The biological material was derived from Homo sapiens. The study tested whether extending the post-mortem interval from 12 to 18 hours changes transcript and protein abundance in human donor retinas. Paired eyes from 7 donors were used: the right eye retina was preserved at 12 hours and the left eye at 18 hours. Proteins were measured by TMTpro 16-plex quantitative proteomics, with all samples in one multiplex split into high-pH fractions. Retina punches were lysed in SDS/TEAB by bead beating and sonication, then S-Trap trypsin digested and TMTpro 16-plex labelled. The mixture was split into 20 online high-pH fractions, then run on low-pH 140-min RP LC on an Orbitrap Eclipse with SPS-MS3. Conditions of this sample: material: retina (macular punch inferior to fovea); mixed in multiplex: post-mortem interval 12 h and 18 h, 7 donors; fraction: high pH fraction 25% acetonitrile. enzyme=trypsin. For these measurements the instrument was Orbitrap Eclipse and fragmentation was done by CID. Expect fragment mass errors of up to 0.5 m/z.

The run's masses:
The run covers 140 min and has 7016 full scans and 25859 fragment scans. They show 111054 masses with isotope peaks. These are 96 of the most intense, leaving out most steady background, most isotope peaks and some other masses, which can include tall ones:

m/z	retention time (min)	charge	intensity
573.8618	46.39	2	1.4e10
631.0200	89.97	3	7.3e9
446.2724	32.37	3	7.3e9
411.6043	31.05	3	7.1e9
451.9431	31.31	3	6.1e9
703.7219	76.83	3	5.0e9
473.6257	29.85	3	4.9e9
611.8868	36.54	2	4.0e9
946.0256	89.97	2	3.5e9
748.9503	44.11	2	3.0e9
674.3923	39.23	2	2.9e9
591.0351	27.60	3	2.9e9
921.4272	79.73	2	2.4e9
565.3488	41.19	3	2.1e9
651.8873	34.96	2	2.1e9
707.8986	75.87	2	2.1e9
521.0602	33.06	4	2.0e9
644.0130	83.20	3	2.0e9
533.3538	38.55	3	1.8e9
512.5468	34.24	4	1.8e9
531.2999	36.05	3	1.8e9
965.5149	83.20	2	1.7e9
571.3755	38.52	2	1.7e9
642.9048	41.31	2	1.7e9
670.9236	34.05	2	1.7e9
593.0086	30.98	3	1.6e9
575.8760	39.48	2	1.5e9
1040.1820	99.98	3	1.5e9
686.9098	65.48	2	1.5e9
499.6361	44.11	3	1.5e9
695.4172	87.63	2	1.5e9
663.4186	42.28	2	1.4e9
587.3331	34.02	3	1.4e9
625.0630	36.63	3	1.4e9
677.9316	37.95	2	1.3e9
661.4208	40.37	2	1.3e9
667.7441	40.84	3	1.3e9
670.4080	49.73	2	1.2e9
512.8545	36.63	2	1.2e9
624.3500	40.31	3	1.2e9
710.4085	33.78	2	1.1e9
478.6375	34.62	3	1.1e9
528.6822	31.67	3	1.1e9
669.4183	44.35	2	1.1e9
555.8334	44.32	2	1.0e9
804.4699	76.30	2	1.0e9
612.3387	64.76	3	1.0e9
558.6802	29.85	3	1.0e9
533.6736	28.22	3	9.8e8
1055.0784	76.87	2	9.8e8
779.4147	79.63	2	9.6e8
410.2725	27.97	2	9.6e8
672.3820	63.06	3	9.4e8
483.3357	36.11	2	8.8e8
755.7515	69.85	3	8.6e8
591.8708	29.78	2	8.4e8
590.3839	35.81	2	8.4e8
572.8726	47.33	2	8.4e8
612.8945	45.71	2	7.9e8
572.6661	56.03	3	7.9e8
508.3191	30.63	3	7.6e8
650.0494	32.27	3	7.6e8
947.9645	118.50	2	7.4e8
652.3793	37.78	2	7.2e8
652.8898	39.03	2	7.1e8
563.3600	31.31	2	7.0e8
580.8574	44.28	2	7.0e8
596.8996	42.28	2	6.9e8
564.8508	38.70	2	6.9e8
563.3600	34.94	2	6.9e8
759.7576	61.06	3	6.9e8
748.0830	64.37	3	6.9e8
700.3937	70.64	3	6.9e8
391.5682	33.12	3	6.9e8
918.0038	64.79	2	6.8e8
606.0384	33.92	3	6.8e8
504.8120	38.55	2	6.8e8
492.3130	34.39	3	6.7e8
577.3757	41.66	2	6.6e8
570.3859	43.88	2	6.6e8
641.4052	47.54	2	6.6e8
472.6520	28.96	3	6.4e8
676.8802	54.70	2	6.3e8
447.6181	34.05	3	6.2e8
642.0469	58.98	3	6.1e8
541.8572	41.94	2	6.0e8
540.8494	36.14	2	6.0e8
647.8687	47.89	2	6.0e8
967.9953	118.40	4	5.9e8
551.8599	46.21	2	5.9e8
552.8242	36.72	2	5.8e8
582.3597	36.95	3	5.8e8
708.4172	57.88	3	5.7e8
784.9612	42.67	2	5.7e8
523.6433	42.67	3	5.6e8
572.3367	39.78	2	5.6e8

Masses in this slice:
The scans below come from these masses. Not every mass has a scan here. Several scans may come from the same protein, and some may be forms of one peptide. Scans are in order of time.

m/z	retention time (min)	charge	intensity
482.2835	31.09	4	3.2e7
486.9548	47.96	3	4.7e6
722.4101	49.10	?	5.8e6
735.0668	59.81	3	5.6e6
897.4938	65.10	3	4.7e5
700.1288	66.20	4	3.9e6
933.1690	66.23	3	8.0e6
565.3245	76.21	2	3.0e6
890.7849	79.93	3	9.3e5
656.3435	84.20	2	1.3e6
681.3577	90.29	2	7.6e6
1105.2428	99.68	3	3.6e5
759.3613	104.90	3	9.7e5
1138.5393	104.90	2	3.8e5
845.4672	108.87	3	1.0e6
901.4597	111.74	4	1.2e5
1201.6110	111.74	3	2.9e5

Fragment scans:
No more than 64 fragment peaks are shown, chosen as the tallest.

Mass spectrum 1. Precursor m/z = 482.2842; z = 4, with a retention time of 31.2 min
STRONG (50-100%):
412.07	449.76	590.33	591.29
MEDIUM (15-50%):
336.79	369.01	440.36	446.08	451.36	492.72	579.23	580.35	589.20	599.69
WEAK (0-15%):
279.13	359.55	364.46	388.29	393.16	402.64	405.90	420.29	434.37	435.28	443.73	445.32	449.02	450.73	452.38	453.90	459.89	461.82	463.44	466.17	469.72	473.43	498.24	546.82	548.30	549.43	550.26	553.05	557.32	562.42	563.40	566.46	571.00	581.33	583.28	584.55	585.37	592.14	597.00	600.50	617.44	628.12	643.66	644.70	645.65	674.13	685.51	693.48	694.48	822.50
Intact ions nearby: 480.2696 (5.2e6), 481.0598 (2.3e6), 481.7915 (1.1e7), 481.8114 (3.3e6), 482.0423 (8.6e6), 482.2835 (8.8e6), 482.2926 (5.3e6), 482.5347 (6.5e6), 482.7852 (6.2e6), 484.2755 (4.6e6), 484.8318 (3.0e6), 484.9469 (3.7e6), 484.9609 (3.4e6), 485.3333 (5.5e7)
Marked peaks: 451.36 y1 +K[TMTpro], 580.35 y2 +E, 693.48 y3 +L, 822.50 y4 +E, 412.07 y4(2+), 628.12 y5(2+) +K[TMTpro], 685.51 y6(2+) +D, 420.29 b1 +[TMTpro]-D, 557.32 b2 +H, 336.79 b3(2+) +D, 553.05 b4(2+) +K[TMTpro], 617.44 b5(2+) +E, 449.76 b6(3+) +L, 562.42 y2-H2O, 452.38 y1 M+1, 581.33 y2 M+1, 694.48 y3 M+1
Potential peptides:
* [TMTpro]-DHDK[TMTpro]ELEK[TMTpro]: very high
Protein: Isoform 3 of Microtubule-associated protein 4 (MAP4, P27816-3)

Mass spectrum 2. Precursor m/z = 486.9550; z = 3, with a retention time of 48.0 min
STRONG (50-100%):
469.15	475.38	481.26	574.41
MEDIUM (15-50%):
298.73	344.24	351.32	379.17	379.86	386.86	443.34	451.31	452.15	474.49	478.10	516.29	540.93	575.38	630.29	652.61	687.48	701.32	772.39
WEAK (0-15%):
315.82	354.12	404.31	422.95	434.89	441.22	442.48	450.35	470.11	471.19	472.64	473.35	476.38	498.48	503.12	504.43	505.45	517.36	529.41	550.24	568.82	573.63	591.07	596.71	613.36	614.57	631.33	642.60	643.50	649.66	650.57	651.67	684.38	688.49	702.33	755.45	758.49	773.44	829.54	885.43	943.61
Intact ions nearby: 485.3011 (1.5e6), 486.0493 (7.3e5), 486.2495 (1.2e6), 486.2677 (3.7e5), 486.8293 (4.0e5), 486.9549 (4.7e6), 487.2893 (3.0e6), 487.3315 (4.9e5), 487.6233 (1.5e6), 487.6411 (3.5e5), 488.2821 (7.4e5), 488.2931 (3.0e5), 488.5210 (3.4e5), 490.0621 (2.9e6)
Marked peaks: 379.17 y3 +FGR, 516.29 y4 +H, 630.29 y5 +N, 315.82 y5(2+), 701.32 y6 +A, 351.32 y6(2+), 772.39 y7 +A, 386.86 y7(2+), 885.43 y8 +L, 443.34 y8(2+), 475.38 b2 +[TMTpro]-AV, 574.41 b3 +V, 687.48 b4 +L, 758.49 b5 +A, 379.86 b5(2+), 829.54 b6 +A, 943.61 b7 +N, 472.64 b7(2+), 540.93 b8(2+) +H, 614.57 b9(2+) +F, 613.36 y5-NH3, 481.26 prec-H2O(3+), 476.38 b2 M+1, 517.36 y4 M+1, 575.38 b3 M+1, 631.33 y5 M+1, 688.49 b4 M+1, 702.33 y6 M+1, 773.44 y7 M+1
Potential peptides:
* [TMTpro]-AVVLAANHFGR: very high
Protein: NAD(P) transhydrogenase, mitochondrial (NNT, Q13423)

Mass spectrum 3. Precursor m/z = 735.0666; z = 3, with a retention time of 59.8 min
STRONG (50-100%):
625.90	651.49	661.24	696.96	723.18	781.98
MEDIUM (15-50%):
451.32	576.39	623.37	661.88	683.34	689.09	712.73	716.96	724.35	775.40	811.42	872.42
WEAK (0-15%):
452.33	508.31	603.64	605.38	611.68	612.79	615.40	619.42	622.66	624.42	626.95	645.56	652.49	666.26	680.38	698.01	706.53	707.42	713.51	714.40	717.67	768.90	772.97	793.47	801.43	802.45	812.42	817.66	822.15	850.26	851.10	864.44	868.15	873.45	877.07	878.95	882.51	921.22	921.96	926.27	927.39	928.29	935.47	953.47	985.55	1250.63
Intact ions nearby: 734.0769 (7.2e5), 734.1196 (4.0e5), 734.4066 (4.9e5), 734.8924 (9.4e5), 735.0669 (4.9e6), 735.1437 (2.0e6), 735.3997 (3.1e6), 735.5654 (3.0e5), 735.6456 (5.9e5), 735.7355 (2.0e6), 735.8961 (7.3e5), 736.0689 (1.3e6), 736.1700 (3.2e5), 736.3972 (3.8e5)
Marked peaks: 451.32 y1 +K[TMTpro], 508.31 y2 +G, 623.37 y3 +N[Deamidated], 811.42 y5 +ST, 882.51 y6 +A, 953.47 y7 +A, 619.42 y10(2+) +QGV, 576.39 b8(2+), 1250.63 b9 +V, 625.90 b9(2+), 661.24 b10(2+) +A, 696.96 b11(2+) +A, 877.07 b15(2+), 605.38 y3-H2O, 793.47 y5-H2O, 864.44 y6-H2O, 935.47 y7-H2O, 781.98 b13-H2O(2+), 868.15 b15-H2O(2+), 452.33 y1 M+1, 624.42 y3 M+1, 812.42 y5 M+1
Potential peptides:
* [TMTpro]-GEFTNLQGVAASTN[Deamidated]GK[TMTpro]: high
Protein: Tripartite motif-containing protein 2 (TRIM2, Q9C040)

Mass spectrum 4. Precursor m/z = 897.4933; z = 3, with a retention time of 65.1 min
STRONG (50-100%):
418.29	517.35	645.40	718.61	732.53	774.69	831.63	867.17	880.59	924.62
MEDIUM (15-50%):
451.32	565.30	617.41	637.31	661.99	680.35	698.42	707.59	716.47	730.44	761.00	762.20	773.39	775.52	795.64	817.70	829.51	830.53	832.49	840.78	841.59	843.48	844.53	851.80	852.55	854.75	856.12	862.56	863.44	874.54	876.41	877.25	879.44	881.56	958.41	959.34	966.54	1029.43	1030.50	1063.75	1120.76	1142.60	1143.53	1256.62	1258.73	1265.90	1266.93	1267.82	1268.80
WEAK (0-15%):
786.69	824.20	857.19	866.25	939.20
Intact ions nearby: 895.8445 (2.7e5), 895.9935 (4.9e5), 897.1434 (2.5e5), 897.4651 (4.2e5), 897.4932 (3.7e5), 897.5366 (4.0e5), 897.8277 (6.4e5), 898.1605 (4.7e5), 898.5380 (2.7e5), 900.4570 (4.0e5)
Marked peaks: 451.32 y1 +K[TMTpro], 565.30 y2 +N, 680.35 y3 +D, 843.48 y4 +Y, 958.41 y5 +D, 1029.43 y6 +A, 1142.60 y7 +I, 730.44 b5, 829.51 b6 +V, 966.54 b7 +H, 661.99 b11(2+), 718.61 b12(2+) +I, 831.63 b14(2+) +II, 867.17 b15(2+) +A, 924.62 b16(2+) +D, 1120.76 b19(2+) +YDN, 1063.75 b18(2+) or b8, 830.53 b6 M+1, 844.53 y4 M+1, 959.34 y5 M+1, 1030.50 y6 M+1, 1143.53 y7 M+1
Potential peptides:
* [TMTpro]-PTGVAVHPSGDIIIADYDNK[TMTpro]: very high
Protein: Tripartite motif-containing protein 2 (TRIM2, Q9C040)

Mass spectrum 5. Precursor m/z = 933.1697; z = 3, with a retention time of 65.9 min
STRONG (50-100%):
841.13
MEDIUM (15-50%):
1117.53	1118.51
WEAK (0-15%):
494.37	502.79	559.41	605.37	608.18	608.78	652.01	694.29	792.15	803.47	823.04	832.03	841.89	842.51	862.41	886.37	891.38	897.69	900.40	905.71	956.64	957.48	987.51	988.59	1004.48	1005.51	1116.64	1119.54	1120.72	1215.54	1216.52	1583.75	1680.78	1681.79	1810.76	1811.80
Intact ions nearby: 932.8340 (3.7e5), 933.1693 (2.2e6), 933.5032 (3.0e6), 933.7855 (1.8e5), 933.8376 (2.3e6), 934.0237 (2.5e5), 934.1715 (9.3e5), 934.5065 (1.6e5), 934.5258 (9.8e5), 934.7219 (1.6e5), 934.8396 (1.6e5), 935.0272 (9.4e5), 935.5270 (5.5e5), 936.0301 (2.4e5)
Marked peaks: 605.37 y3 +PGK[TMTpro], 803.47 y5 +PT, 987.51 y7 +PS, 494.37 y7(2+), 1215.54 y9 +PM, 608.18 y9(2+), 1583.75 y13, 1680.78 y14 +P, 841.13 y14(2+), 897.69 y15(2+) +L, 891.38 b6, 1004.48 b7 +L, 1117.53 b8 +L, 988.59 y7 M+1, 1005.51 b7 M+1, 1216.52 y9 M+1, 1681.79 y14 M+1
Potential peptides:
* [TMTpro]-EEPSSGLLPPPSSPMPSPTPGK[TMTpro]: high
Protein: Isoform 3 of Microtubule-associated protein 4 (MAP4, P27816-3)

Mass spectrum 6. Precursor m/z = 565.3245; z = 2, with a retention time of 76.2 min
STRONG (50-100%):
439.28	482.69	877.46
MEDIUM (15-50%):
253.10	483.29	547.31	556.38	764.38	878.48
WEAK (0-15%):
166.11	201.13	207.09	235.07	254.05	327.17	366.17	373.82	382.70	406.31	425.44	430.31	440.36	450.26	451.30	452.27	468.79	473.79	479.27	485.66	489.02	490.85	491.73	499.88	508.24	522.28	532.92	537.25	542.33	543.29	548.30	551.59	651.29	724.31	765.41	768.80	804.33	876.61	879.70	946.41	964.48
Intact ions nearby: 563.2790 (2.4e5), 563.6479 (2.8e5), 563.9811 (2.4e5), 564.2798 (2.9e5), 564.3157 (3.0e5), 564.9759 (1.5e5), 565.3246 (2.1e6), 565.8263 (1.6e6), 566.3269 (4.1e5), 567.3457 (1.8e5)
Marked peaks: 166.11 y1 +F, 253.10 y2 +S, 366.17 y3 +I, 651.29 b4, 764.38 b5 +L, 877.46 b6 +I, 964.48 b7 +S, 522.28 a3, 556.38 prec-H2O(2+), 765.41 b5 M+1, 878.48 b6 M+1
Potential peptides:
* [TMTpro]-TSGTLISF: very high
Protein: NAD(P) transhydrogenase, mitochondrial (NNT, Q13423)

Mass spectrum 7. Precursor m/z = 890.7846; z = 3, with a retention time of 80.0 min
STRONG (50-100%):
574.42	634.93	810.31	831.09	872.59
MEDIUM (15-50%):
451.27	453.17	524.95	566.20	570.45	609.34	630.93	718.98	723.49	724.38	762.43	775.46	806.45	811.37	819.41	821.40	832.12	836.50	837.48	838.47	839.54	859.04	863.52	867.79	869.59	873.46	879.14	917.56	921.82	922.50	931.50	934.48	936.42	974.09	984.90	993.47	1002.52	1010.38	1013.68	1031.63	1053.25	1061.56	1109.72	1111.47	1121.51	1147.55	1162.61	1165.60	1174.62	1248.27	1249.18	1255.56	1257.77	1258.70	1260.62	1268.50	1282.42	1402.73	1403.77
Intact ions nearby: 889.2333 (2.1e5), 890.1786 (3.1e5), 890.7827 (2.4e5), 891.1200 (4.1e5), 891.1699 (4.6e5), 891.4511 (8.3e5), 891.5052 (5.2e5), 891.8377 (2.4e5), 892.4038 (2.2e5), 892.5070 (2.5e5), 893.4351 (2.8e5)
Marked peaks: 453.17 y3 +MM[Oxidation]R, 566.20 y4 +L, 810.31 y6 +DE, 1010.38 y8 +TV, 1111.47 y9 +T, 1282.42 y11 +GN, 762.43 y13(2+) +IQ, 821.40 b5, 934.48 b6 +L, 1147.55 b8 +NV, 1260.62 b9 +I, 723.49 b11(2+) +QG, 831.09 b13(2+) +NT, 1053.25 b17(2+), 1109.72 b18(2+) +L, 872.59 b14-H2O(2+), 451.27 a2, 811.37 y6 M+1
Potential peptides:
* [TMTpro]-SSNEVLNVIQGNTTVDELMM[Oxidation]R: low
* [TMTpro]-SSNEVLNVIQGNTTVDELM[Oxidation]MR: low
Localization is not certain.
Protein: FAS-associated factor 1 (FAF1, Q9UNN5)

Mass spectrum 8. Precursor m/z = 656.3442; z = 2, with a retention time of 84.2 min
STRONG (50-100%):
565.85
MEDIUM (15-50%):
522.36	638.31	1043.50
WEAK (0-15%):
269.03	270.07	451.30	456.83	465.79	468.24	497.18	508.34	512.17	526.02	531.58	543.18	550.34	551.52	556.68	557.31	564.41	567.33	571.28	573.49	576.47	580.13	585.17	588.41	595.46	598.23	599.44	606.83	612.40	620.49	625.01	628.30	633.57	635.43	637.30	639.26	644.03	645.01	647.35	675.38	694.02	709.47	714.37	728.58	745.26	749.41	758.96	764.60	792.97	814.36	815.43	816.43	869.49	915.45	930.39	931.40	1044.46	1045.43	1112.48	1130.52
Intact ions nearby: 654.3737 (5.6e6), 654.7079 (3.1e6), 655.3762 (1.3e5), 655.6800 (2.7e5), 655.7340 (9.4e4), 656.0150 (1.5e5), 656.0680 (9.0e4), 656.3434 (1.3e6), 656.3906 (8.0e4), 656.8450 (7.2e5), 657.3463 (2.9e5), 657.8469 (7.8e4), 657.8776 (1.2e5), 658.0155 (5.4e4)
Marked peaks: 269.03 y2 +SY, 598.23 y5 +TDI, 567.33 b2 +[TMTpro]-YV, 714.37 b3 +F, 815.43 b4 +T, 930.39 b5 +D, 1043.50 b6 +I, 1130.52 b7 +S, 580.13 y5-H2O, 647.35 prec-H2O(2+), 816.43 b4 M+1, 931.40 b5 M+1, 1044.46 b6 M+1
Potential peptides:
* [TMTpro]-YVFTDISY: very high
Protein: Small ribosomal subunit protein mS22 (MRPS22, P82650)

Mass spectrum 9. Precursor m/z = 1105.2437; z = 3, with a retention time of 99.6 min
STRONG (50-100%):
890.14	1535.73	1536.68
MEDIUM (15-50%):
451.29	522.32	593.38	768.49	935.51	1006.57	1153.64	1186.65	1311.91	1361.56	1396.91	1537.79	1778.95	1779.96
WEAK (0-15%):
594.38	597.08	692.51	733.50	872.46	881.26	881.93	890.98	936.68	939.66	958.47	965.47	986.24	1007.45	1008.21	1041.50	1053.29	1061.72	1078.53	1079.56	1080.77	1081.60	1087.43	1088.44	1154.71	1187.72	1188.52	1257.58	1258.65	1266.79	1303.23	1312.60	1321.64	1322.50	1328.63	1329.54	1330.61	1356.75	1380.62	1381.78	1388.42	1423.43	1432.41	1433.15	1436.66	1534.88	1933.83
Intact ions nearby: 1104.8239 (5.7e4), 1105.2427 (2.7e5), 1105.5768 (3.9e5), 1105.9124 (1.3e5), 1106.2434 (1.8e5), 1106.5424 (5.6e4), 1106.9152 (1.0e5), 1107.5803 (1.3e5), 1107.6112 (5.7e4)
Marked peaks: 451.29 y1 +K[TMTpro], 522.32 y2 +A, 593.38 y3 +A, 692.51 y4 +V, 935.51 y6 +NE, 1006.57 y7 +A, 1153.64 y8 +F, 1266.79 y9 +L, 1380.62 y10 +N, 1778.95 y14, 890.14 y14(2+), 939.66 y15(2+) +V, 1061.72 y17(2+) +ED, 965.47 b6, 1079.56 b7 +N, 1321.64 b9 +LE, 1436.66 b10 +D, 1535.73 b11 +V, 768.49 b11(2+), 1933.83 b15, 1311.91 b21(2+), 1361.56 b22(2+) +V, 1396.91 b23(2+) +A, 1432.41 b24(2+) +A, 958.47 b15-H2O(2+), 1423.43 b24-H2O(2+), 594.38 y3 M+1, 936.68 y6 M+1, 1007.45 y7 M+1, 1381.78 y10 M+1, 1536.68 b11 M+1, 1779.96 y14 M+1
Potential peptides:
* [TMTpro]-VVDESMNLEDVPDSVNLFANEVAAK[TMTpro]: very high
Protein: A-kinase anchor protein SPHKAP (SPHKAP, Q2M3C7)

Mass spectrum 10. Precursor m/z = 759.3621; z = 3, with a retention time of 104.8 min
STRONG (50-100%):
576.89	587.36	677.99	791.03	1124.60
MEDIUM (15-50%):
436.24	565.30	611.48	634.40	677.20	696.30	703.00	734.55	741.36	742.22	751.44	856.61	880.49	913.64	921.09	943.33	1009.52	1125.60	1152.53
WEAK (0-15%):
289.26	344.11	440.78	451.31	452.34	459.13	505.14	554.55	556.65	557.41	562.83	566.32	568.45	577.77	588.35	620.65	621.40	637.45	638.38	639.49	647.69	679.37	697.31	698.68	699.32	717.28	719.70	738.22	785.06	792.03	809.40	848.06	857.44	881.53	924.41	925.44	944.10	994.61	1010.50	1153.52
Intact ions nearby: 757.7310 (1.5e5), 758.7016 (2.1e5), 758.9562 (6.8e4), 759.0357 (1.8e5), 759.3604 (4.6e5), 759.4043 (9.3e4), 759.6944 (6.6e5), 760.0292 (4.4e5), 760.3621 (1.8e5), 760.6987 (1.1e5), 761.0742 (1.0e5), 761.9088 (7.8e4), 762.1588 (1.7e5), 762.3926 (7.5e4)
Marked peaks: 289.26 y2 +NR, 436.24 y3 +F, 565.30 y4 +E, 696.30 y5 +M, 809.40 y6 +I, 924.41 y7 +D, 1152.53 y9 +PM, 576.89 y9(2+), 634.40 y10(2+) +D, 698.68 y11(2+) +E, 638.38 b2 +[TMTpro]-FW, 751.44 b3 +I, 880.49 b4 +E, 1009.52 b5 +E, 1124.60 b6 +D, 611.48 b7(2+) +P, 734.55 b9(2+) +MD, 791.03 b10(2+) +I, 856.61 b11(2+) +M, 921.09 b12(2+) +E, 994.61 b13(2+) +F, 679.37 y5-NH3, 566.32 y4 M+1, 639.49 b2 M+1, 697.31 y5 M+1, 881.53 b4 M+1, 925.44 y7 M+1, 1010.50 b5 M+1, 1125.60 b6 M+1, 1153.52 y9 M+1
Potential peptides:
* [TMTpro]-FWIEEDPMDIMEFNR: very high
Protein: ELMO domain-containing protein 1 (ELMOD1, Q8N336)

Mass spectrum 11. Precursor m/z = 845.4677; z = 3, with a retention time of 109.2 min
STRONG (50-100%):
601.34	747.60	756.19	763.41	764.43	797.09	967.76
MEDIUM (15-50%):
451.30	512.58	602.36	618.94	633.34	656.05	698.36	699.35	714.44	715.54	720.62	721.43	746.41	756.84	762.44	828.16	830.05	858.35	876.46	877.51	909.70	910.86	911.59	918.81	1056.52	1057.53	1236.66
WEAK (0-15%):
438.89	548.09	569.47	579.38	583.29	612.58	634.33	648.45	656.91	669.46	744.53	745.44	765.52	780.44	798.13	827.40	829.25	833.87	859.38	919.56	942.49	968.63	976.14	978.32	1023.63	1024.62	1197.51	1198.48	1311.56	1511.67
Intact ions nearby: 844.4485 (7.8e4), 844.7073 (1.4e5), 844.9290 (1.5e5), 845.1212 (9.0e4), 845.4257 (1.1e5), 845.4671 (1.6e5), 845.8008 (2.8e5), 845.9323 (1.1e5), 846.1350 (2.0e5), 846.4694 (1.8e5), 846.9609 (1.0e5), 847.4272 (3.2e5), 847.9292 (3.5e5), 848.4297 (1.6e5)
Marked peaks: 601.34 y5, 714.44 y6 +L, 942.49 y8 +VE, 756.19 y13(2+), 1236.66 b8, 747.60 b10(2+) +QE, 797.09 b11(2+) +V, 910.86 b13(2+) +VE, 967.76 b14(2+) +L, 583.29 y5-H2O, 602.36 y5 M+1, 715.54 y6 M+1
Potential peptides:
* [TMTpro]-IMQEAFLVQEVVELPVTER: high
Protein: TBC1 domain family member 10A (TBC1D10A, Q9BXI6)

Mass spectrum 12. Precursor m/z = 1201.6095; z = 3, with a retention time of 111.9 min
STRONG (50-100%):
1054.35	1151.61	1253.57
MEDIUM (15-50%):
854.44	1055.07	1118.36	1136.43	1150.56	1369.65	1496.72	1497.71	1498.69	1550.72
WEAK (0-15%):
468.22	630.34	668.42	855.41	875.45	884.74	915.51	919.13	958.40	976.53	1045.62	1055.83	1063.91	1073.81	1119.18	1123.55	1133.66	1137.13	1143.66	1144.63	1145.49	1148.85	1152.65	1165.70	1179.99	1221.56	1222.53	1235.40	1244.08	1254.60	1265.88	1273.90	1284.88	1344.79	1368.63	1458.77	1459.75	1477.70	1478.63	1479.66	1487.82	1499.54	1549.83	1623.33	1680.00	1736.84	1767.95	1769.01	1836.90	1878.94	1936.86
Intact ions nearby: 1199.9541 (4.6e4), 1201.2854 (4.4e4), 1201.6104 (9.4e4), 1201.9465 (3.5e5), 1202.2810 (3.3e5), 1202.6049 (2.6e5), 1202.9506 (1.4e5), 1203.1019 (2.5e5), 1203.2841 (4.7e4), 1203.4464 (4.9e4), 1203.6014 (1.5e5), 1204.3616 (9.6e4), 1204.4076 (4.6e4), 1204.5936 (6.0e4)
Marked peaks: 630.34 y6, 915.51 y9 +DAV, 1143.66 y11 +DL, 1458.77 y14 +DSI, 1767.95 y17 +PLV, 884.74 y17(2+), 1054.35 y20(2+) +PNQ, 1118.36 y21(2+) +Q, 1284.88 y24(2+) +SVF, 1221.56 b8, 1368.63 b9 +F, 1496.72 b10 +Q, 854.44 b12(2+) +PN, 1344.79 b21(2+), 875.45 y17-H2O(2+), 1479.66 b10-NH3, 1063.91 b16-H2O(2+), 1144.63 y11 M+1, 1369.65 b9 M+1, 1497.71 b10 M+1
Potential peptides:
* [TMTpro]-NEENEDSVFQPNQPLVDSIDLDAVSALLAR: high
Protein: Protein WWC2 (WWC2, Q6AWC2)

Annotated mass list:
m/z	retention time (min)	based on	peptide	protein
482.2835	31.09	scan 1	[TMTpro]-DHDK[TMTpro]ELEK[TMTpro]	MAP4
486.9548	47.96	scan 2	[TMTpro]-AVVLAANHFGR	NNT
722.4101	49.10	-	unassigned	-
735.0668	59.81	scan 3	[TMTpro]-GEFTNLQGVAASTN[Deamidated]GK[TMTpro]	TRIM2
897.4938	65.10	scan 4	[TMTpro]-PTGVAVHPSGDIIIADYDNK[TMTpro]	TRIM2
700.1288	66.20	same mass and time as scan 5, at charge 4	[TMTpro]-EEPSSGLLPPPSSPMPSPTPGK[TMTpro]	MAP4
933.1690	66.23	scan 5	[TMTpro]-EEPSSGLLPPPSSPMPSPTPGK[TMTpro]	MAP4
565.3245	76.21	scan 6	[TMTpro]-TSGTLISF	NNT
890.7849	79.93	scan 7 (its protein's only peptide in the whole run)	[TMTpro]-SSNEVLNVIQGNTTVDELMM[Oxidation]R (site uncertain)	FAF1 (rests on one peptide)
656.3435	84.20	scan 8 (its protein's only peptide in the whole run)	[TMTpro]-YVFTDISY	MRPS22 (rests on one peptide)
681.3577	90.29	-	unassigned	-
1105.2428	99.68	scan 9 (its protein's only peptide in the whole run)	[TMTpro]-VVDESMNLEDVPDSVNLFANEVAAK[TMTpro]	SPHKAP (rests on one peptide)
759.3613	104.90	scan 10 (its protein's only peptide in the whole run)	[TMTpro]-FWIEEDPMDIMEFNR	ELMOD1 (rests on one peptide)
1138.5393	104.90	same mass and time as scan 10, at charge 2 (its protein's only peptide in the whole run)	[TMTpro]-FWIEEDPMDIMEFNR	ELMOD1 (rests on one peptide)
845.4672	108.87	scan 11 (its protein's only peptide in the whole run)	[TMTpro]-IMQEAFLVQEVVELPVTER	TBC1D10A (rests on one peptide)
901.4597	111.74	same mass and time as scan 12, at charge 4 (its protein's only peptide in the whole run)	[TMTpro]-NEENEDSVFQPNQPLVDSIDLDAVSALLAR	WWC2 (rests on one peptide)
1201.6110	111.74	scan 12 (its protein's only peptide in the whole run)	[TMTpro]-NEENEDSVFQPNQPLVDSIDLDAVSALLAR	WWC2 (rests on one peptide)

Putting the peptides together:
- Scans 1 and 5: 2 peptides of Isoform 3 of Microtubule-associated protein 4 (MAP4, P27816-3). These scans cover residues 271-278 and 326-347 of its 539 residues.
- Scans 2 and 6: 2 peptides of NAD(P) transhydrogenase, mitochondrial (NNT, Q13423). These scans cover residues 147-154 and 203-213 of its 1086 residues.
- Scans 3 and 4: 2 peptides of Tripartite motif-containing protein 2 (TRIM2, Q9C040). These scans cover residues 484-499 and 536-555 of its 744 residues.